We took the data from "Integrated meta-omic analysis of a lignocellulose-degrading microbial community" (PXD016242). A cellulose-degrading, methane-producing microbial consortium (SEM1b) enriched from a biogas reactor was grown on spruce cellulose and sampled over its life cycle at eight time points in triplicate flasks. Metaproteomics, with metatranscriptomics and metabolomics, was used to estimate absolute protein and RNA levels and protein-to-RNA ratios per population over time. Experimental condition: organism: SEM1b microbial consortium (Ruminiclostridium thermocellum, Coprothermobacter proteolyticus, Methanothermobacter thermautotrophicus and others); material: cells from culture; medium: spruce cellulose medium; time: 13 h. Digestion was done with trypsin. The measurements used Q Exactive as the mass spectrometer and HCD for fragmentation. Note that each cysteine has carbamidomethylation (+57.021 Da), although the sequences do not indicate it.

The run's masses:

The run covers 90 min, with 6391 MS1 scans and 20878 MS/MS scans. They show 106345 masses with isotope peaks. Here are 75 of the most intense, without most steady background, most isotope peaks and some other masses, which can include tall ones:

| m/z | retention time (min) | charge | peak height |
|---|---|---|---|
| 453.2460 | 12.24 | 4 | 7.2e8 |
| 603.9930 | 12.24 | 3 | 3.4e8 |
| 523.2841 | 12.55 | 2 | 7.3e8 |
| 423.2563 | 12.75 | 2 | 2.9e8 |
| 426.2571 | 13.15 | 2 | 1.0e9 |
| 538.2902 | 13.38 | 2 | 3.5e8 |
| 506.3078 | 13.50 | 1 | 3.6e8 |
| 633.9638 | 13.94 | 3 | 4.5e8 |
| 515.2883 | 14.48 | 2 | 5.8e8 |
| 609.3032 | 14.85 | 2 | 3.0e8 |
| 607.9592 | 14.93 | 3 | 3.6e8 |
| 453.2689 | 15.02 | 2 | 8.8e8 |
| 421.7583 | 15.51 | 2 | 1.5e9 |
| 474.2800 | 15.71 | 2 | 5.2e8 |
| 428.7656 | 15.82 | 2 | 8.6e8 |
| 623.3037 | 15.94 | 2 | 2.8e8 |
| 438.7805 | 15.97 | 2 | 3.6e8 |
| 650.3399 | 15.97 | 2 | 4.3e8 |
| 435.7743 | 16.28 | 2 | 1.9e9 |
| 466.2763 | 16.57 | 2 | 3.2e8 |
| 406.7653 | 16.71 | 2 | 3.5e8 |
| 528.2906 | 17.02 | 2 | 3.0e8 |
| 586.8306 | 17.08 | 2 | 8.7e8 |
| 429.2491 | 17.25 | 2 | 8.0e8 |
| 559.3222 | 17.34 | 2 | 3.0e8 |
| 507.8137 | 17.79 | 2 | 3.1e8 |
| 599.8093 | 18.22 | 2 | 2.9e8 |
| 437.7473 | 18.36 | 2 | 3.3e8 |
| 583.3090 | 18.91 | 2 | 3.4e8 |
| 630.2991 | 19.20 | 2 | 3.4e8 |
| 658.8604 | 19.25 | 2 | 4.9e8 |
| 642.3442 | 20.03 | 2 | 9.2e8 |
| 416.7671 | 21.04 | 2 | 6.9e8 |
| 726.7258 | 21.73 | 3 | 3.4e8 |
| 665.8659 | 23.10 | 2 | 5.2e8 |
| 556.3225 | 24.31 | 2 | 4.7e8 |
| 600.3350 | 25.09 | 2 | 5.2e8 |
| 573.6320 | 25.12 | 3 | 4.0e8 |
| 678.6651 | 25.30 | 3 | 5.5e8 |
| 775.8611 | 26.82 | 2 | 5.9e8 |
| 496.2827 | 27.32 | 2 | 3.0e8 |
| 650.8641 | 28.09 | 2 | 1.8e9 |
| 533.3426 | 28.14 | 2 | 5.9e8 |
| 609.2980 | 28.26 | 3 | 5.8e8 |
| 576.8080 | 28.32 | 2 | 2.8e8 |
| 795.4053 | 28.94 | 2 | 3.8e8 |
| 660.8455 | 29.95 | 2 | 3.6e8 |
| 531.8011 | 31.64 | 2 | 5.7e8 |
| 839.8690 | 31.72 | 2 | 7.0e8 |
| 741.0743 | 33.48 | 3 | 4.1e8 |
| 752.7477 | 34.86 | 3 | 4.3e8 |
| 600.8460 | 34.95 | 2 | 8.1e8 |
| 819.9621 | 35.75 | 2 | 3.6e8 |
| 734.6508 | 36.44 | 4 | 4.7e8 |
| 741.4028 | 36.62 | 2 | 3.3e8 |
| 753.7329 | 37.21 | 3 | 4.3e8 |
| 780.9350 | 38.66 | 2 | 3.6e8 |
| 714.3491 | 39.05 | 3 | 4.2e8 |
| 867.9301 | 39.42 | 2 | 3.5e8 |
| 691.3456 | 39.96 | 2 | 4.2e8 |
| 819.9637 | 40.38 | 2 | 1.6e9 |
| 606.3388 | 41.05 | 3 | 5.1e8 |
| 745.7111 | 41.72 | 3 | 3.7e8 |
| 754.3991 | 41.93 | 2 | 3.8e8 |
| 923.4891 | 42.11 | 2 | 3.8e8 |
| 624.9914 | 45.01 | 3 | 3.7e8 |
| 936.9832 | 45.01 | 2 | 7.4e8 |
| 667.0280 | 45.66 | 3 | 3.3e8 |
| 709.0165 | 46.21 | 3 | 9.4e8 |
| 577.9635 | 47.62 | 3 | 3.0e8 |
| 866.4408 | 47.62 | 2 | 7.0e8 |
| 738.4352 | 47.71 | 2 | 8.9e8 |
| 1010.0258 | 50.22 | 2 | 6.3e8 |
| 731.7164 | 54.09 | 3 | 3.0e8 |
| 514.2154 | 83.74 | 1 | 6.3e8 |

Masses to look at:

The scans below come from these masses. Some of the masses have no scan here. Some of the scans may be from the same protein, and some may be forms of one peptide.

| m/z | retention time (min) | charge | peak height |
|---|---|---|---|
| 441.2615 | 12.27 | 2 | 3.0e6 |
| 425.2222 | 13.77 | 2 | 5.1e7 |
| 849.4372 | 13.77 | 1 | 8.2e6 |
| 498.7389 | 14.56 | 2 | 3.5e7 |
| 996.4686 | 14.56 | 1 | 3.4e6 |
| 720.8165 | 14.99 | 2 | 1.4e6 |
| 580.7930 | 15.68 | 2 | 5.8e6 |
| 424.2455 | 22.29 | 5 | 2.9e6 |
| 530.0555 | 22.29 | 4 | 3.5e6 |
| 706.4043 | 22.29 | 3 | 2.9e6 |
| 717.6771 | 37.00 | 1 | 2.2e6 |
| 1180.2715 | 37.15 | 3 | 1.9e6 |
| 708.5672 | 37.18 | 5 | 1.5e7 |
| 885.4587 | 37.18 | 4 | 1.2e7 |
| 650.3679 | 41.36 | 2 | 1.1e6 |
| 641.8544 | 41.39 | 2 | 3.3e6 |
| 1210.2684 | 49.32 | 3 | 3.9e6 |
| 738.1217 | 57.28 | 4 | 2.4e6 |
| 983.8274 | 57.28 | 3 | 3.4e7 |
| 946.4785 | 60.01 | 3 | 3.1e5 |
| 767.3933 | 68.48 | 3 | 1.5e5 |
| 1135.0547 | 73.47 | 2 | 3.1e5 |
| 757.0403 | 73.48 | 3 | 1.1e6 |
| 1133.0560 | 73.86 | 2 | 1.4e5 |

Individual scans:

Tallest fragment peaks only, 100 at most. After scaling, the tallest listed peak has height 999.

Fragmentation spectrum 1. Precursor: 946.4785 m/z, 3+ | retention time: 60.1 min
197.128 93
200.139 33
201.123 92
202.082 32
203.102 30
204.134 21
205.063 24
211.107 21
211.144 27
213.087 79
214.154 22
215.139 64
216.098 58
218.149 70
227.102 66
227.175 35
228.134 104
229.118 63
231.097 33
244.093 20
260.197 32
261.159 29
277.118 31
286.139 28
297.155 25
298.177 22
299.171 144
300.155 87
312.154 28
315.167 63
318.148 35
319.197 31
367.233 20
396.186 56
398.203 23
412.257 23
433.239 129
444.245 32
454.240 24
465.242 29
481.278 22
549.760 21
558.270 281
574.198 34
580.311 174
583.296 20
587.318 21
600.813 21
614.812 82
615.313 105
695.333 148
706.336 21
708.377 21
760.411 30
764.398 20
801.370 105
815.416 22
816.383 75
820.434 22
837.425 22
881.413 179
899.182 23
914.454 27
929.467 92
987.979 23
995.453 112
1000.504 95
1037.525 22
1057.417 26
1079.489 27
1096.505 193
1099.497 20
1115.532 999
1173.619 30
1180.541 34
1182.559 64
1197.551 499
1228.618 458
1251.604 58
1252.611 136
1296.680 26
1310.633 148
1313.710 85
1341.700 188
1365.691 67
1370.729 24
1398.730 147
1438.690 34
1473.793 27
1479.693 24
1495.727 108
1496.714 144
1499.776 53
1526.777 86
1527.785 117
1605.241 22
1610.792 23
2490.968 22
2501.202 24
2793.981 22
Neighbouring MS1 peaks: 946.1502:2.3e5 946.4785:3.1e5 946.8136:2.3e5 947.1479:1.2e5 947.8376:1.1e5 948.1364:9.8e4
ID: NSLTRDEIADIIGQITTNWDFNTAK picked at isotope +1 [99%]
Ions assigned: 197.128 -> LT-18 internal, 200.139 -> y2-18, 201.123 -> y2-17, 202.082 -> b2, 203.102 -> TT internal, 215.139 -> LT internal, 216.098 -> TN internal, 218.149 -> y2, 227.175 -> II internal, 229.118 -> DI internal, 297.155 -> b3-18, 299.171 -> IGQ internal, 300.155 -> IAD internal, 315.167 -> b3, 319.197 -> y3, 398.203 -> b4-18, 412.257 -> IIGQ internal, 433.239 -> y4, 444.245 -> QITT internal, 465.242 -> b8^2, 549.760 -> b10-17^2, 558.270 -> b10^2, 580.311 -> y5, 614.812 -> b11^2, 615.313 -> b11^2+i, 695.333 -> y6, 816.383 -> b7, 820.434 -> b15^2, 881.413 -> y7, 929.467 -> b8, 995.453 -> y8, 1000.504 -> b9, 1096.505 -> y9, 1115.532 -> b10, 1197.551 -> y10, 1228.618 -> b11, 1310.633 -> y11, 1313.710 -> a12, 1341.700 -> b12, 1370.729 -> a13, 1398.730 -> b13, 1438.690 -> y12, 1495.727 -> y13, 1526.777 -> b14, 1527.785 -> b14+i, 2501.202 -> b22-17

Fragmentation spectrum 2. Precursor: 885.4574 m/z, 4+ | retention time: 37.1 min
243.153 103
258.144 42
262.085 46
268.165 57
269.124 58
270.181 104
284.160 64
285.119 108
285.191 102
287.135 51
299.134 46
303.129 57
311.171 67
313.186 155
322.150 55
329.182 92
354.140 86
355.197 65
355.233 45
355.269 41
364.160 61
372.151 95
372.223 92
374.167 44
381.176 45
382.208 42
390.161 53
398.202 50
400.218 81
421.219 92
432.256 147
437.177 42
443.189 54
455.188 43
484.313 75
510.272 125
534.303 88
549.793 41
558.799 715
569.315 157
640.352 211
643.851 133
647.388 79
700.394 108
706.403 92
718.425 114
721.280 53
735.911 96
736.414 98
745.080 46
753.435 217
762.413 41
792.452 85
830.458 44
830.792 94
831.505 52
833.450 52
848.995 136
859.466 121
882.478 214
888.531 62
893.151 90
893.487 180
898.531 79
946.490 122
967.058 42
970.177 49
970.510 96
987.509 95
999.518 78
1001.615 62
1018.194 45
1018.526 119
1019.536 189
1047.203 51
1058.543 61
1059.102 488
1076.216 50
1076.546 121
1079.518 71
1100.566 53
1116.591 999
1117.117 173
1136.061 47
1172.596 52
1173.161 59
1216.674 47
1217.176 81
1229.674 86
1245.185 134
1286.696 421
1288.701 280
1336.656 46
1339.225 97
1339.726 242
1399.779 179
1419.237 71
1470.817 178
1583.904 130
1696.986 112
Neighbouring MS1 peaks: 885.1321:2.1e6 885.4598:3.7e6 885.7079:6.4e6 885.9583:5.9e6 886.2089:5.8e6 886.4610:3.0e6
ID: GIAASSGSACTSGSLDPSHVLLAIGLPHEIAHGSLR [99%]
Ions assigned: 258.144 -> GSL internal, 262.085 -> CT internal, 268.165 -> GLP internal, 285.191 -> a4, 303.129 -> ASSG internal, 313.186 -> b4, 322.150 -> PSH internal, 355.233 -> LAIG internal, 364.160 -> PHE internal, 372.223 -> a5, 382.208 -> b5-18, 400.218 -> b5, 421.219 -> PSHV internal, 432.256 -> y4, 437.177 -> DPSH internal, 510.272 -> y9^2, 534.303 -> PSHVL internal, 549.793 -> y10-18^2, 558.799 -> y10^2, 569.315 -> y5, 640.352 -> y6, 643.851 -> y12^2, 647.388 -> PSHVLL internal, 700.394 -> y13^2, 706.403 -> y20^3, 735.911 -> y14^2, 736.414 -> y7-17, 753.435 -> y7, 792.452 -> y15^2, 830.458 -> y24^3, 830.792 -> y24^3+i, 848.995 -> y16^2, 859.466 -> y25^3, 882.478 -> y8, 893.151 -> y26^3, 893.487 -> y26^3+i, 898.531 -> y17^2, 946.490 -> y27^3, 967.058 -> y18^2, 970.177 -> y28^3, 970.510 -> y28^3+i, 1018.194 -> y30^3, 1018.526 -> y30^3+i, 1019.536 -> y9, 1047.203 -> y31^3, 1059.102 -> y20^2, 1076.216 -> y32^3, 1076.546 -> y32^3+i, 1116.591 -> y10, 1173.161 -> y22^2, 1216.674 -> y23^2, 1217.176 -> y23^2+i, 1229.674 -> y11, 1245.185 -> y24^2, 1286.696 -> y12, 1288.701 -> y25^2, 1339.225 -> y26^2, 1339.726 -> y26^2+i, 1399.779 -> y13, 1419.237 -> y27^2, 1470.817 -> y14, 1583.904 -> y15, 1696.986 -> y16

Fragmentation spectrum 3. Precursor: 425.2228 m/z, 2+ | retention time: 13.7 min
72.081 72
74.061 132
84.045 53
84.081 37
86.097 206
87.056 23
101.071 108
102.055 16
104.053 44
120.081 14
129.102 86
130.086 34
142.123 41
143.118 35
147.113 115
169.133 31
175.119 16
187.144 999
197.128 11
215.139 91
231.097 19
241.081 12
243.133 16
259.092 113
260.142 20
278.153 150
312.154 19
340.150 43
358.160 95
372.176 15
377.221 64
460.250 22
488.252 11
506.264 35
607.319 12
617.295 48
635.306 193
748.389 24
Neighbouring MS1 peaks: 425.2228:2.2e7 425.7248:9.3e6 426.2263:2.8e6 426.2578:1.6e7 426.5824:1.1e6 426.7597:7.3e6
ID: TIEEVMK [99%]
Ions assigned: 72.081 -> V immonium, 74.061 -> a1, 84.045 -> E-18 immonium, 84.081 -> K-17 immonium, 86.097 -> L/I immonium, 102.055 -> E immonium, 104.053 -> M immonium, 129.102 -> y1-18, 130.086 -> y1-17, 147.113 -> y1, 187.144 -> a2, 197.128 -> b2-18, 215.139 -> b2, 231.097 -> EE-28 internal, 241.081 -> EE-18 internal, 243.133 -> IE internal, 259.092 -> EE internal, 260.142 -> y2-18, 278.153 -> y2, 340.150 -> EEV-18 internal, 358.160 -> EEV internal, 372.176 -> IEE internal, 377.221 -> y3, 488.252 -> y4-18, 506.264 -> y4, 617.295 -> y5-18, 635.306 -> y5, 748.389 -> y6

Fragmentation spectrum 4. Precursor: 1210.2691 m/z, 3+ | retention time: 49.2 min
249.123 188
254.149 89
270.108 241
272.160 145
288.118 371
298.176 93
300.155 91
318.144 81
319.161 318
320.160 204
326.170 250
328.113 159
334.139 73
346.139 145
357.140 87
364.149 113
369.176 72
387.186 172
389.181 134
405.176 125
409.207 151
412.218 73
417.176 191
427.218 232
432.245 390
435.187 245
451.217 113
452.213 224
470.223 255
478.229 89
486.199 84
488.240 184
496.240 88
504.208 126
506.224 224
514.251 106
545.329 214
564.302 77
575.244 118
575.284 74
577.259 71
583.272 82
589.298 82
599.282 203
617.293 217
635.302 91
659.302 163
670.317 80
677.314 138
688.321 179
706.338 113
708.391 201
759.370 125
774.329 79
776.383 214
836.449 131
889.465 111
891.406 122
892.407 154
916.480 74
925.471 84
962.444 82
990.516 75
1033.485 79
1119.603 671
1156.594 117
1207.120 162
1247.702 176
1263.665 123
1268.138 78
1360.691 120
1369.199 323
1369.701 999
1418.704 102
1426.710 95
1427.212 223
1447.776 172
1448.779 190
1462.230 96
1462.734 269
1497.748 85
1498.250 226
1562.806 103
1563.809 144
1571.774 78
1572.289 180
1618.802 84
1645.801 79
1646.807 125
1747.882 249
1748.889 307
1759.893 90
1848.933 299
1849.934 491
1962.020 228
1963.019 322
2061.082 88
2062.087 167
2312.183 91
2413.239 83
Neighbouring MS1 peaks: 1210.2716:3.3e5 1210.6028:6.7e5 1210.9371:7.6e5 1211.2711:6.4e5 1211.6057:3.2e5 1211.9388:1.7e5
ID: SIADTFAADPDITSYVITGQDAEKPSVQYIIDGK [99%]
Ions assigned: 254.149 -> b3-18, 270.108 -> ADT-18 internal, 272.160 -> b3, 288.118 -> ADT internal, 300.155 -> IAD internal, 319.161 -> y3, 320.160 -> TFA internal, 326.170 -> PDI internal, 328.113 -> DPD internal, 346.139 -> DTF-18 internal, 364.149 -> DTF internal, 369.176 -> b4-18, 387.186 -> b4, 405.176 -> FAAD internal, 412.218 -> PSVQ internal, 427.218 -> PDIT internal, 432.245 -> y4, 435.187 -> ADTF internal, 451.217 -> TSYV internal, 470.223 -> b5-18, 478.229 -> SVQY internal, 514.251 -> PDITS internal, 545.329 -> y5, 575.284 -> PSVQY internal, 617.293 -> b6-18, 635.302 -> b6, 677.314 -> PDITSY internal, 706.338 -> b7, 708.391 -> y6, 759.370 -> b8-18, 836.449 -> y7, 892.407 -> b9, 1119.603 -> y10, 1247.702 -> y11, 1360.691 -> y25-17^2, 1369.199 -> y25^2, 1369.701 -> y25^2+i, 1426.710 -> y26^2, 1427.212 -> y26^2+i, 1447.776 -> y13, 1448.779 -> y13+i, 1462.230 -> y27^2, 1462.734 -> y27^2+i, 1497.748 -> y28^2, 1498.250 -> y28^2+i, 1562.806 -> y14, 1563.809 -> y14+i, 1646.807 -> b31-18^2, 1747.882 -> y16, 1748.889 -> y16+i, 1848.933 -> y17, 1849.934 -> y17+i, 1962.020 -> y18, 1963.019 -> y18+i, 2061.082 -> y19, 2062.087 -> y19+i

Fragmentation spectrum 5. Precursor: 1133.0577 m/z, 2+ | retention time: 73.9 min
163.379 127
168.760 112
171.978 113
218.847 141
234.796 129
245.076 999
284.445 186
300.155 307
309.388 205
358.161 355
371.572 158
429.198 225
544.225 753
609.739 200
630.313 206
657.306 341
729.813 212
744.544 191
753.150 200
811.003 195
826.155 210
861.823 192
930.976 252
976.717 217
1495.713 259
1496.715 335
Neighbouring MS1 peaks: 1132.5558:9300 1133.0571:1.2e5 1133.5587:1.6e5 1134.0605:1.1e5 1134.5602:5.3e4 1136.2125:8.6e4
ID: DEIADIIGQITTNWDFNTAK [90%]
Ions assigned: 245.076 -> b2, 300.155 -> IAD internal, 358.161 -> b3, 429.198 -> b4, 544.225 -> b5, 657.306 -> b6, 1495.713 -> y13, 1496.715 -> y13+i

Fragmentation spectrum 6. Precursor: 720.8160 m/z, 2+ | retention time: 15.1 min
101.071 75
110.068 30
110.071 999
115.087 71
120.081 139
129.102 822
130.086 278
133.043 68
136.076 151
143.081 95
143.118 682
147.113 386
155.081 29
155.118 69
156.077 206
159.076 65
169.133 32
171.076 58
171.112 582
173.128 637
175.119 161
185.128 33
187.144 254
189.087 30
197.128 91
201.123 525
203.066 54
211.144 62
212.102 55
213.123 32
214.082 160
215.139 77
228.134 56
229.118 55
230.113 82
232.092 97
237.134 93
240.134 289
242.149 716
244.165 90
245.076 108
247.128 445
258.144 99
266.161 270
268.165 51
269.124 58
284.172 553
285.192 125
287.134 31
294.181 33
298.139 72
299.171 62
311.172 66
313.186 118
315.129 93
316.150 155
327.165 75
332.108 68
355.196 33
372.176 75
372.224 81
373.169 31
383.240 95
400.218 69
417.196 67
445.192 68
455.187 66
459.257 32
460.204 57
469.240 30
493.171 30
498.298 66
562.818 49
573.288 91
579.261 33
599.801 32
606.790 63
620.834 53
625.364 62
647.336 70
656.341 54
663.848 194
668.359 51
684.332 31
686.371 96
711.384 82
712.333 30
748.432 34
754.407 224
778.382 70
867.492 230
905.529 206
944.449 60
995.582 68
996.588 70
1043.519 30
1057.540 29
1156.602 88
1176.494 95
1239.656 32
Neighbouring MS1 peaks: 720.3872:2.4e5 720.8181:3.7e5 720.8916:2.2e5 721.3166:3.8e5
ID: GIAASSGSACTSGSLD [70%]
Ions assigned: 133.043 -> C(cam) immonium, 143.118 -> a2, 171.112 -> b2, 212.102 -> AAS-18 internal, 214.082 -> SSG-18 internal, 229.118 -> y2-18, 230.113 -> AAS internal, 232.092 -> SSG internal, 240.134 -> GSL-18 internal, 242.149 -> b3, 247.128 -> y2, 258.144 -> GSL internal, 285.192 -> a4, 313.186 -> b4, 316.150 -> y3-18, 372.224 -> a5, 373.169 -> y4-18, 400.218 -> b5, 460.204 -> y5-18, 469.240 -> b6-18, 579.261 -> y6, 684.332 -> b9-18, 1176.494 -> b14-18

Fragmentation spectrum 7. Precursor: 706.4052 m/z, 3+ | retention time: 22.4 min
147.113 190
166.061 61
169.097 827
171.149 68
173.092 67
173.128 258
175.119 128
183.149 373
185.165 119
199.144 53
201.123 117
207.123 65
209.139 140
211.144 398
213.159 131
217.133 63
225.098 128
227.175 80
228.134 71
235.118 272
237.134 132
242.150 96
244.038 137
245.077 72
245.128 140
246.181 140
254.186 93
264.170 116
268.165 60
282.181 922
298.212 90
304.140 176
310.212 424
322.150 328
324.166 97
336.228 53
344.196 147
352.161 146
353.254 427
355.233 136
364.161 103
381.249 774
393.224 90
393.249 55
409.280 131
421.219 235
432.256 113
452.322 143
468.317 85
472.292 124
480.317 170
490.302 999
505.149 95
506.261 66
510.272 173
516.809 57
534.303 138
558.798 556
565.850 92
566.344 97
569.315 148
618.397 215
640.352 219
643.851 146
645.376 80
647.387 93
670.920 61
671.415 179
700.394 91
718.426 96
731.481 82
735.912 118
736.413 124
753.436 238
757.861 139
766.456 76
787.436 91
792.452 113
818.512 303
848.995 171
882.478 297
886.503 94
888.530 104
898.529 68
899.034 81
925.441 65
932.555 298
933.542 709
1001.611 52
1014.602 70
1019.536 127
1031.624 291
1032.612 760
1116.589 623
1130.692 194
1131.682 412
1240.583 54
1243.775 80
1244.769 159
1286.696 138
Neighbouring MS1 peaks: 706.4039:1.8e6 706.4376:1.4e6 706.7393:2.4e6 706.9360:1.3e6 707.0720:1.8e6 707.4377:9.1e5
Compared with scan 2, the neutral mass is about 1421.61 Da lighter. The peaks in common include scan 2's y10^2, y12, y12^2, y13^2, y14^2, y15^2, y16^2 and y17^2.
ID: PSHVLLAIGLPHEIAHGSLR [99%]
Ions assigned: 175.119 -> y1, 242.150 -> AIG internal, 268.165 -> GLP internal, 298.212 -> LLA internal, 304.140 -> b3-18, 322.150 -> b3, 324.166 -> SHV internal, 355.233 -> LAIG internal, 364.161 -> PHE internal, 381.249 -> IGLP internal, 393.224 -> a4, 421.219 -> b4, 432.256 -> y4, 510.272 -> y9^2, 534.303 -> b5, 558.798 -> y10^2, 569.315 -> y5, 640.352 -> y6, 643.851 -> y12^2, 647.387 -> b6, 700.394 -> y13^2, 718.426 -> b7, 735.912 -> y14^2, 736.413 -> y7-17, 753.436 -> y7, 792.452 -> y15^2, 848.995 -> y16^2, 882.478 -> y8, 888.530 -> b9, 898.529 -> y17^2, 899.034 -> y17^2+i, 1001.611 -> b10, 1019.536 -> y9, 1116.589 -> y10, 1286.696 -> y12

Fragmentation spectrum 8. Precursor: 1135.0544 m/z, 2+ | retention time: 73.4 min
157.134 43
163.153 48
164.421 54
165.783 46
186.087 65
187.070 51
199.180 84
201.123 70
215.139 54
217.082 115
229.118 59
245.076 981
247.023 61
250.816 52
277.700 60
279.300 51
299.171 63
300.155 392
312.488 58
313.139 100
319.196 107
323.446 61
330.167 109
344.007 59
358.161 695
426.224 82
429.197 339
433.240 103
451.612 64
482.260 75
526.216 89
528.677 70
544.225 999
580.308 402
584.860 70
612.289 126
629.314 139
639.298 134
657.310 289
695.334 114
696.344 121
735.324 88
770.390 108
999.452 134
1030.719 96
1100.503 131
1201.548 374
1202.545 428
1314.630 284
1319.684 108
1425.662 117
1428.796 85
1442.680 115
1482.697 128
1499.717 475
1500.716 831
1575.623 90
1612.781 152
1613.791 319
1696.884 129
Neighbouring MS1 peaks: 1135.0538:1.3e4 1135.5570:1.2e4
Relative to scan 5, the neutral mass is about 3.99 Da heavier. Recurring here: that scan's b2, b3, b4, b5 and b6. Shifted by that mass: that scan's y13 to 1499.717.
ID: DEIADIIGQITTNW(+3.99)DFNTAK [90%]
Ions assigned: 186.087 -> GQ internal, 187.070 -> AD internal, 201.123 -> y2-17, 215.139 -> IT internal, 217.082 -> a2, 229.118 -> DI internal, 245.076 -> b2, 299.171 -> IGQ internal, 300.155 -> IAD internal, 319.196 -> y3, 330.167 -> a3, 358.161 -> b3, 429.197 -> b4, 433.240 -> y4, 526.216 -> b5-18, 544.225 -> b5, 580.308 -> y5, 629.314 -> a6, 639.298 -> b6-18, 657.310 -> b6, 695.334 -> y6, 770.390 -> b7, 999.452 -> y8, 1100.503 -> y9, 1201.548 -> y10, 1202.545 -> y10+i, 1314.630 -> y11, 1425.662 -> y12-17, 1442.680 -> y12, 1482.697 -> y13-17, 1499.717 -> y13, 1500.716 -> y13+i, 1612.781 -> y14

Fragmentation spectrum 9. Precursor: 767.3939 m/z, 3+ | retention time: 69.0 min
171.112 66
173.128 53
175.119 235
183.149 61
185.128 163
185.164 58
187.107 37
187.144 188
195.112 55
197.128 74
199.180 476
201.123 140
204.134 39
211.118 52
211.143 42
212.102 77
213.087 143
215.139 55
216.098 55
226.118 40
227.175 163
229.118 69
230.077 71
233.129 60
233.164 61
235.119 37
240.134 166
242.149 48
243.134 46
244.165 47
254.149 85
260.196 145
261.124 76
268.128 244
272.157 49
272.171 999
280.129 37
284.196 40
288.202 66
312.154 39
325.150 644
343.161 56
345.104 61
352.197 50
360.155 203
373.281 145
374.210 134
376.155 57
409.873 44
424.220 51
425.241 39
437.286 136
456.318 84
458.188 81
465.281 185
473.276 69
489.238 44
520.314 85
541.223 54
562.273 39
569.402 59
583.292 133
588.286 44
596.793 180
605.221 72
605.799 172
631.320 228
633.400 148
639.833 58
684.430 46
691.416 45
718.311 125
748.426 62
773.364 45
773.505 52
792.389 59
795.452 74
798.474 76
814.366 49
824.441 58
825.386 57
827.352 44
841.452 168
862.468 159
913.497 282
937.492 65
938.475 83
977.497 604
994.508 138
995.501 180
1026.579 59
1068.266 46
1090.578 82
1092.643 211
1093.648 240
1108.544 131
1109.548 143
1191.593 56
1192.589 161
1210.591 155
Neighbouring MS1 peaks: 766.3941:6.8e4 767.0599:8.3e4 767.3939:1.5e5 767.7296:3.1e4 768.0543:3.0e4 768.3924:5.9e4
ID: IITHPNFN(+0.98)GNTLDNDIM(+15.99)LIK [55%]; IITHPN(+0.98)FNGNTLDNDIM(+15.99)LIK [35%]; IITHPNFNGN(+0.98)TLDNDIM(+15.99)LIK [5%]
The site of the modification is ambiguous.
Ions assigned, taking the likeliest candidate: 187.144 -> y3^2, 199.180 -> a2, 227.175 -> b2, 260.196 -> y2, 343.161 -> LDN internal, 345.104 -> DND internal, 352.197 -> ITH internal, 373.281 -> y3, 374.210 -> IM(+15.99)L internal, 376.155 -> DIM(+15.99) internal, 437.286 -> a4, 456.318 -> y4-64, 458.188 -> LDND internal, 465.281 -> b4, 489.238 -> b9-18^2, 520.314 -> y4, 569.402 -> y5-64, 596.793 -> b11-18^2, 605.799 -> b11^2, 633.400 -> y5, 684.430 -> y6-64, 748.426 -> y6, 798.474 -> y7-64, 825.386 -> b15-18^2, 862.468 -> y7, 913.497 -> y8-64, 938.475 -> b8, 977.497 -> y8, 995.501 -> b9, 1026.579 -> y9-64, 1090.578 -> y9, 1109.548 -> b10, 1192.589 -> b11-18, 1210.591 -> b11

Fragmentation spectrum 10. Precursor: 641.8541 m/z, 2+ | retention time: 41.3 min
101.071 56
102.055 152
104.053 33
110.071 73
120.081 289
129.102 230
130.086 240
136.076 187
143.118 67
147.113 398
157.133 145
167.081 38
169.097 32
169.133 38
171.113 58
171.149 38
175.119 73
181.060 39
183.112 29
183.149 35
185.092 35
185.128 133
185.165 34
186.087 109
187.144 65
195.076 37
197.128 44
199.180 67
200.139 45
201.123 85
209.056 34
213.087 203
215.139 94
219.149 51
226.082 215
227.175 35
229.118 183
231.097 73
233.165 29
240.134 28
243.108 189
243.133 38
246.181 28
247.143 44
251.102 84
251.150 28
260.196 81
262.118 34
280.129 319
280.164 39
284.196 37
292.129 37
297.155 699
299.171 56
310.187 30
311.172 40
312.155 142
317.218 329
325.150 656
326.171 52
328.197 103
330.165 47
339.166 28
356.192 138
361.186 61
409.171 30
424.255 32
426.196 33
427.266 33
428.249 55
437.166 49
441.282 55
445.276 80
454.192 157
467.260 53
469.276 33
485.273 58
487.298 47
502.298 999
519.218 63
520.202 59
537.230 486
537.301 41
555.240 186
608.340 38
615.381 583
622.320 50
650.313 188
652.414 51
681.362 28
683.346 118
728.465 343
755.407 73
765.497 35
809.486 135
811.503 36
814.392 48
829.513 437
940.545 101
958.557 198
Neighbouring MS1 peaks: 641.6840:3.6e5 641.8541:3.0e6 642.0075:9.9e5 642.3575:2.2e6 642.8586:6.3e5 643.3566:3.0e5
ID: (-17.03)-QNVETLIGQGIK [99%]
Ions assigned: 101.071 -> Q immonium, 102.055 -> E immonium, 129.102 -> y1-18, 130.086 -> y1-17, 143.118 -> IG-28 internal, 147.113 -> y1, 171.113 -> IG internal, 186.087 -> GQ internal, 187.144 -> TL-28 internal, 197.128 -> TL-18 internal, 199.180 -> LI-28 internal, 201.123 -> VE-28 internal, 209.056 -> b2-17, 213.087 -> ET-18 internal, 215.139 -> TL internal, 226.082 -> b2, 227.175 -> LI internal, 229.118 -> VE internal, 231.097 -> ET internal, 243.108 -> GQG internal, 260.196 -> y2, 284.196 -> LIG internal, 297.155 -> a3, 299.171 -> IGQ internal, 312.155 -> VET-18 internal, 317.218 -> y3, 325.150 -> b3, 330.165 -> VET internal, 356.192 -> IGQG internal, 426.196 -> a4, 427.266 -> y4-18, 428.249 -> y4-17, 437.166 -> b4-17, 445.276 -> y4, 454.192 -> b4, 485.273 -> y5-17, 502.298 -> y5, 537.230 -> b5-18, 555.240 -> b5, 615.381 -> y6, 650.313 -> b6-18, 728.465 -> y7, 811.503 -> y8-18, 829.513 -> y8, 940.545 -> y9-18, 958.557 -> y9
Looks chimeric with: GDEKAELALEIFAYQVK/3 at m/z 642.01, with 246.181 -> y2, 537.301 -> y4, 608.340 -> y5, 755.407 -> y6, 814.392 -> b8

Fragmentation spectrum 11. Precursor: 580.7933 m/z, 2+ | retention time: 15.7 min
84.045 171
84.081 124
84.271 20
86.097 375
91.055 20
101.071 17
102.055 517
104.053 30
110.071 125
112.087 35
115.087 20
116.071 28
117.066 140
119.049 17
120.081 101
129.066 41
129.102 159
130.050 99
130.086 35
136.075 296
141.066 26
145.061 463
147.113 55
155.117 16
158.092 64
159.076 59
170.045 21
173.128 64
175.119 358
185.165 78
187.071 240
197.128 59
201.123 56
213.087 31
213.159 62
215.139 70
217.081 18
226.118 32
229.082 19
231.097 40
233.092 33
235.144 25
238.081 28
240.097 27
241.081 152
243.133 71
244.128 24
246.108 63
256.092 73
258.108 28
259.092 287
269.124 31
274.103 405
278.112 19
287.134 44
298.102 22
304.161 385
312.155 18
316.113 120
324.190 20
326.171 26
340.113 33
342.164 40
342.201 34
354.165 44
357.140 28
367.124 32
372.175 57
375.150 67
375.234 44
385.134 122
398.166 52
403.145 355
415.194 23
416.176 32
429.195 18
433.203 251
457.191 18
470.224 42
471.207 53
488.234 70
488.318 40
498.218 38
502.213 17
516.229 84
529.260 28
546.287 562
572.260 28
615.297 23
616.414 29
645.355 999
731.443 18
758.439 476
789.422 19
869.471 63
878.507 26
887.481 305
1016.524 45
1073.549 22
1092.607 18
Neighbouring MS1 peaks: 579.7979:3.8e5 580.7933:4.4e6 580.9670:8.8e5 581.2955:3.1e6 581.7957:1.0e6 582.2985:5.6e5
ID: TGDEIVIEER [99%]
Ions assigned: 84.045 -> E-18 immonium, 86.097 -> L/I immonium, 102.055 -> E immonium, 112.087 -> R-17 immonium, 141.066 -> b2-18, 158.092 -> y1-17, 159.076 -> b2, 175.119 -> y1, 185.165 -> IV-28 internal, 213.159 -> IV internal, 215.139 -> EI-28 internal, 231.097 -> EE-28 internal, 241.081 -> EE-18 internal, 243.133 -> EI internal, 246.108 -> a3, 256.092 -> b3-18, 259.092 -> EE internal, 274.103 -> b3, 287.134 -> y2-17, 304.161 -> y2, 324.190 -> EIV-18 internal, 342.201 -> EIV internal, 354.165 -> IEE-18 internal, 372.175 -> IEE internal, 375.150 -> a4, 385.134 -> b4-18, 403.145 -> b4, 415.194 -> y3-18, 416.176 -> y3-17, 433.203 -> y3, 488.234 -> a5, 498.218 -> b5-18, 516.229 -> b5, 529.260 -> y4-17, 546.287 -> y4, 615.297 -> b6, 645.355 -> y5, 758.439 -> y6, 869.471 -> y7-18, 887.481 -> y7

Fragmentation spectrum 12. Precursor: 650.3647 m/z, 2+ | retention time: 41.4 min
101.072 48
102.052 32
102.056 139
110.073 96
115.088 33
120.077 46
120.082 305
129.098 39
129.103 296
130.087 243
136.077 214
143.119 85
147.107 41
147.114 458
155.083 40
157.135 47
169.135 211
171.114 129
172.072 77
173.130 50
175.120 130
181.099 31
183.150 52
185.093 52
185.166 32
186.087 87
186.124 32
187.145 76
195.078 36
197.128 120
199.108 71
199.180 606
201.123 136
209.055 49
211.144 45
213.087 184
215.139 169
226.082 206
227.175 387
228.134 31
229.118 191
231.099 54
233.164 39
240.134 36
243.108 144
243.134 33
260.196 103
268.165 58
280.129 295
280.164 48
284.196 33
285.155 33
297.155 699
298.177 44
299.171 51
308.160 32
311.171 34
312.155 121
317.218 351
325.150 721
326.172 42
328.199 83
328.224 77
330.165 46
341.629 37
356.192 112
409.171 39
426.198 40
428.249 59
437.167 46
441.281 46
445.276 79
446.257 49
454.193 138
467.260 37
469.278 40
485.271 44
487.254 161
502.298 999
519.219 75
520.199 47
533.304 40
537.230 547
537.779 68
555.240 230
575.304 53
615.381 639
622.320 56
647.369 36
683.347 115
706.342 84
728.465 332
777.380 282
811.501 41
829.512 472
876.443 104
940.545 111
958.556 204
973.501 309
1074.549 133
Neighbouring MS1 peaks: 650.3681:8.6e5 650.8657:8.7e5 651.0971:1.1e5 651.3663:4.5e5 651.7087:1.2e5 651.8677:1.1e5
Compared with scan 10, the neutral mass is about 17.02 Da heavier. The peaks in common include scan 10's y2, y3, y4, y5, y6, y7, y8 and y9. Shifted by that mass: that scan's b2 to 243.108.
ID: QNVETLIGQGIK [99%]
Ions assigned: 101.072 -> a1, 102.056 -> E immonium, 129.103 -> y1-18, 130.087 -> y1-17, 147.114 -> y1, 226.082 -> b2-17, 243.108 -> b2, 260.196 -> y2, 284.196 -> LIG internal, 299.171 -> IGQ internal, 312.155 -> VET-18 internal, 317.218 -> y3, 325.150 -> b3-17, 328.224 -> TLI internal, 330.165 -> VET internal, 356.192 -> IGQG internal, 428.249 -> y4-17, 445.276 -> y4, 454.193 -> b4-17, 485.271 -> y5-17, 502.298 -> y5, 555.240 -> b5-17, 615.381 -> y6, 728.465 -> y7, 811.501 -> y8-18, 829.512 -> y8, 940.545 -> y9-18, 958.556 -> y9

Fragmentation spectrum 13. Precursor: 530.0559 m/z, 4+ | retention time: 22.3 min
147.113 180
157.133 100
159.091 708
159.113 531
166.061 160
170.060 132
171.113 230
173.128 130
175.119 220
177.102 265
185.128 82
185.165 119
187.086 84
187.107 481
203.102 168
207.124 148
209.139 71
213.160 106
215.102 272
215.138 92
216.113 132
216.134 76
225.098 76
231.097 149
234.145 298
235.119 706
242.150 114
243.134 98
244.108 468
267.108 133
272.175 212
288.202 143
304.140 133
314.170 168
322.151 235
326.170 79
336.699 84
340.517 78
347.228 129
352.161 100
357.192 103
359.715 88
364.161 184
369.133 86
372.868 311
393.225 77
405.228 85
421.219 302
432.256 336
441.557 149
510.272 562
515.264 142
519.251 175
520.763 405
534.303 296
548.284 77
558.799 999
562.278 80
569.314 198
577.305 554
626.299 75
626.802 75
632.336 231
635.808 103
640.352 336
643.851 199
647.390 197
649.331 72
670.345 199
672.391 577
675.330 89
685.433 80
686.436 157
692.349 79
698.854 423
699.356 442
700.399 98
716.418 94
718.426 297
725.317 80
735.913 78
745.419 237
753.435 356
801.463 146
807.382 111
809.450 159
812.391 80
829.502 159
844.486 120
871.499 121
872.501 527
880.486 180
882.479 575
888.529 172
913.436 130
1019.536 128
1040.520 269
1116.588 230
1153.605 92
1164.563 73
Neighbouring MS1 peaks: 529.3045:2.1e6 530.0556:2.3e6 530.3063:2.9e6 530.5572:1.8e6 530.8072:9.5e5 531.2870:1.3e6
The same neutral mass as scan 7, in a different charge state and at about the same time. The peaks in common include that scan's y8, y9, y9^2, y10, y10^2, y12^2, y13^2 and y14^2.
ID: PSHVLLAIGLPHEIAHGSLR [99%]
Ions assigned: 175.119 -> y1, 242.150 -> AIG internal, 288.202 -> y2, 304.140 -> b3-18, 314.170 -> EIA internal, 322.151 -> b3, 340.517 -> y9^3, 359.715 -> b7^2, 364.161 -> PHE internal, 372.868 -> y10^3, 393.225 -> a4, 421.219 -> b4, 432.256 -> y4, 510.272 -> y9^2, 534.303 -> b5, 548.284 -> PHEIA internal, 558.799 -> y10^2, 569.314 -> y5, 640.352 -> y6, 643.851 -> y12^2, 647.390 -> b6, 700.399 -> y13^2, 718.426 -> b7, 735.913 -> y14^2, 753.435 -> y7, 882.479 -> y8, 888.529 -> b9, 1019.536 -> y9, 1116.588 -> y10

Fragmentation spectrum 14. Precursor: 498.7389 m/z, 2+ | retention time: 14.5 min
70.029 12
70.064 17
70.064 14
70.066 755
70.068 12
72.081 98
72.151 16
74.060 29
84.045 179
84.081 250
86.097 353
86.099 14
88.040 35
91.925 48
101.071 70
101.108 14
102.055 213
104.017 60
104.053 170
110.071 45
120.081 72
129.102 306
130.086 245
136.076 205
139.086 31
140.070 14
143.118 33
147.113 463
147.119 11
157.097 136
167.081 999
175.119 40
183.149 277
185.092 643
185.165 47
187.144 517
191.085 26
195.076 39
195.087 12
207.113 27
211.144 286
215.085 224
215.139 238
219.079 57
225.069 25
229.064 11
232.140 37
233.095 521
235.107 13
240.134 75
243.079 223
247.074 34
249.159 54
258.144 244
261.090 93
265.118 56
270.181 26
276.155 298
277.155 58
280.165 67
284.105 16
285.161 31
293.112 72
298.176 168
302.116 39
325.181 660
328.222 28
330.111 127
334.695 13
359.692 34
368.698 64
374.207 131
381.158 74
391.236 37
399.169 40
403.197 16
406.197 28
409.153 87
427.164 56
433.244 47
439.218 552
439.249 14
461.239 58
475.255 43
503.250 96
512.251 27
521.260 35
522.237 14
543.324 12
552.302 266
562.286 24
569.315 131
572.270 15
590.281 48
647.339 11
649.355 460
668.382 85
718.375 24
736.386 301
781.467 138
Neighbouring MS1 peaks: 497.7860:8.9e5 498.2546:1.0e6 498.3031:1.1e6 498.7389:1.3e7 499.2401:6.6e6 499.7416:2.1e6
ID: EMSPLYEK [99%]
Ions assigned: 70.066 -> P immonium, 84.045 -> E-18 immonium, 84.081 -> K-17 immonium, 86.097 -> L/I immonium, 101.108 -> K immonium, 102.055 -> a1, 104.053 -> M immonium, 129.102 -> y1-18, 130.086 -> y1-17, 136.076 -> Y immonium, 147.113 -> y1, 157.097 -> SP-28 internal, 167.081 -> SP-18 internal, 183.149 -> PL-28 internal, 185.092 -> SP internal, 191.085 -> MS-28 internal, 211.144 -> PL internal, 219.079 -> MS internal, 233.095 -> a2, 243.079 -> b2-18, 249.159 -> LY-28 internal, 258.144 -> y2-18, 261.090 -> b2, 265.118 -> YE-28 internal, 276.155 -> y2, 277.155 -> LY internal, 280.165 -> SPL-18 internal, 293.112 -> YE internal, 298.176 -> SPL internal, 325.181 -> y5^2, 330.111 -> b3-18, 359.692 -> y6-18^2, 368.698 -> y6^2, 374.207 -> PLY internal, 406.197 -> LYE internal, 427.164 -> b4-18, 439.218 -> y3, 461.239 -> SPLY internal, 503.250 -> PLYE internal, 552.302 -> y4, 649.355 -> y5, 718.375 -> y6-18, 736.386 -> y6

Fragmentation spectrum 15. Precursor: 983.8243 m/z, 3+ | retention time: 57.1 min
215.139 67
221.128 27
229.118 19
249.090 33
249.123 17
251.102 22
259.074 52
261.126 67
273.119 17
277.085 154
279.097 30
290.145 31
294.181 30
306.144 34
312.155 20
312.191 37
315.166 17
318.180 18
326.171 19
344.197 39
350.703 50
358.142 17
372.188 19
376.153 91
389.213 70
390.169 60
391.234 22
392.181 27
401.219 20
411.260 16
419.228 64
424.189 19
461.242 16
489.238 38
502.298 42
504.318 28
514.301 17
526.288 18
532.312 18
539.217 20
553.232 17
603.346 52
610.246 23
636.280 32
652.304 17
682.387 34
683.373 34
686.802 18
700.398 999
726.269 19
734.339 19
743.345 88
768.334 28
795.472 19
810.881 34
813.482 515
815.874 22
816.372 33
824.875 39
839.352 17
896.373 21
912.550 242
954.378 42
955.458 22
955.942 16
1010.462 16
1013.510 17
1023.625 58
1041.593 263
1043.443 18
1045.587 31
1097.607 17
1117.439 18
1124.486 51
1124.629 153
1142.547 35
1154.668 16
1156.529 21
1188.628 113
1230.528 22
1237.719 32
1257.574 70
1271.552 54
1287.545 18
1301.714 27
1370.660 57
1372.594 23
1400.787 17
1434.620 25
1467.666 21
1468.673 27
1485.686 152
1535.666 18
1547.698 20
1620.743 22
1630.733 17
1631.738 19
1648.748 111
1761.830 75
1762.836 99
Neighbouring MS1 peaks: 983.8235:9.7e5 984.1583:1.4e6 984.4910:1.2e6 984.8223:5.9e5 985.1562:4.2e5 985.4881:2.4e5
ID: LTFGIENTHEDIDYLM(+15.99)EVLPTIVDR [99%]
Ions assigned: 215.139 -> b2, 221.128 -> TF-28 internal, 229.118 -> DI internal, 249.090 -> M(+15.99)E-28 internal, 249.123 -> TF internal, 251.102 -> DY-28 internal, 259.074 -> M(+15.99)E-18 internal, 261.126 -> LM(+15.99) internal, 273.119 -> y2-17, 277.085 -> M(+15.99)E internal, 279.097 -> DY internal, 290.145 -> y2, 294.181 -> LPT-18 internal, 306.144 -> TFG internal, 312.191 -> LPT internal, 318.180 -> FGI internal, 344.197 -> b3-18, 350.703 -> y6^2, 358.142 -> M(+15.99)EV-18 internal, 372.188 -> y3-17, 376.153 -> M(+15.99)EV internal, 389.213 -> y3, 390.169 -> LM(+15.99)E internal, 391.234 -> a4, 392.181 -> IDY internal, 401.219 -> b4-18, 411.260 -> VLPT internal, 419.228 -> b4, 424.189 -> YLM(+15.99) internal, 489.238 -> LM(+15.99)EV internal, 502.298 -> y4, 504.318 -> a5, 514.301 -> b5-18, 526.288 -> PTIVD internal, 532.312 -> b5, 539.217 -> DYLM(+15.99) internal, 553.232 -> YLM(+15.99)E internal, 603.346 -> y5, 682.387 -> y6-18, 683.373 -> y6-17, 700.398 -> y6, 734.339 -> b13-18^2, 743.345 -> b13^2, 795.472 -> y7-18, 813.482 -> y7, 815.874 -> b14-18^2, 816.372 -> b14-17^2, 824.875 -> b14^2, 912.550 -> y8, 1010.462 -> b17-18^2, 1013.510 -> b9, 1041.593 -> y9, 1124.629 -> y10-64, 1142.547 -> b10, 1188.628 -> y10, 1237.719 -> y11-64, 1257.574 -> b11, 1301.714 -> y11, 1370.660 -> b12, 1467.666 -> b13-18, 1468.673 -> b13-18+i, 1485.686 -> b13, 1620.743 -> a14, 1630.733 -> b14-18, 1631.738 -> b14-18+i, 1648.748 -> b14, 1761.830 -> b15, 1762.836 -> b15+i

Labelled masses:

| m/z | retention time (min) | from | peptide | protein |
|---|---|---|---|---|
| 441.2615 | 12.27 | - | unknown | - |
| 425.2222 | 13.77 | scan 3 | TIEEVMK | iscS |
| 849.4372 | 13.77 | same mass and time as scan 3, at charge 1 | TIEEVMK | iscS |
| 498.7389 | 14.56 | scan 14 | EMSPLYEK | iscS |
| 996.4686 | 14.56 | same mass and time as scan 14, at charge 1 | EMSPLYEK | iscS |
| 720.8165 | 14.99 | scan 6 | GIAASSGSACTSGSLD (uncertain) | iscS, if the peptide is right |
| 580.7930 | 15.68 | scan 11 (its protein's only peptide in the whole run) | TGDEIVIEER | mtnA (rests on one peptide) |
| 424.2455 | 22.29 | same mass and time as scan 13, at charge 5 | PSHVLLAIGLPHEIAHGSLR | iscS |
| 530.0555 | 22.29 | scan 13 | PSHVLLAIGLPHEIAHGSLR | iscS |
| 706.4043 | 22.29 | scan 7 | PSHVLLAIGLPHEIAHGSLR | iscS |
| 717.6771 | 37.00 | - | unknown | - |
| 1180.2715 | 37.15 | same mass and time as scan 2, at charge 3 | GIAASSGSACTSGSLDPSHVLLAIGLPHEIAHGSLR | iscS |
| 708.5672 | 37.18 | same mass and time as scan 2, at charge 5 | GIAASSGSACTSGSLDPSHVLLAIGLPHEIAHGSLR | iscS |
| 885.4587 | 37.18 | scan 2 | GIAASSGSACTSGSLDPSHVLLAIGLPHEIAHGSLR | iscS |
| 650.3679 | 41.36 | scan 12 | QNVETLIGQGIK | rbsB |
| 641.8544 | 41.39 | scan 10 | (-17.03)-QNVETLIGQGIK | rbsB |
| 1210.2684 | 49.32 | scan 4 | SIADTFAADPDITSYVITGQDAEKPSVQYIIDGK | rbsB |
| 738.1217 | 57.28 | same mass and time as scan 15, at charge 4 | LTFGIENTHEDIDYLM(+15.99)EVLPTIVDR | iscS |
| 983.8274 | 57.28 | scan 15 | LTFGIENTHEDIDYLM(+15.99)EVLPTIVDR | iscS |
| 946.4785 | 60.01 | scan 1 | NSLTRDEIADIIGQITTNWDFNTAK picked at isotope +1 | rbsB |
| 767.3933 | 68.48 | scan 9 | IITHPNFN(+0.98)GNTLDNDIM(+15.99)LIK (site uncertain) | Trypsin (P00761) of Sus scrofa, a contaminant |
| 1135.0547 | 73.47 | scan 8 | DEIADIIGQITTNW(+3.99)DFNTAK | rbsB |
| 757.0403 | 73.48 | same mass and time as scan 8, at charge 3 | DEIADIIGQITTNW(+3.99)DFNTAK | rbsB |
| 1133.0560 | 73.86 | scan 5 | DEIADIIGQITTNWDFNTAK | rbsB |

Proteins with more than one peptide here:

- Scans 1, 4, 5, 8, 10 and 12: 4 peptides of Periplasmic sugar-binding protein (rbsB, B5Y8T2, Coprothermobacter proteolyticus). These scans cover residues 79-90, 206-230 and 260-293 of its 370 residues.
- Scans 2, 3, 7, 13, 14 and 15: 5 peptides of Cysteine desulfurase IscS (iscS, A3DDC6, Acetivibrio thermocellus). These scans cover residues 274-280, 319-379 and 382-389 of its 394 residues. Scan 6 may belong here too.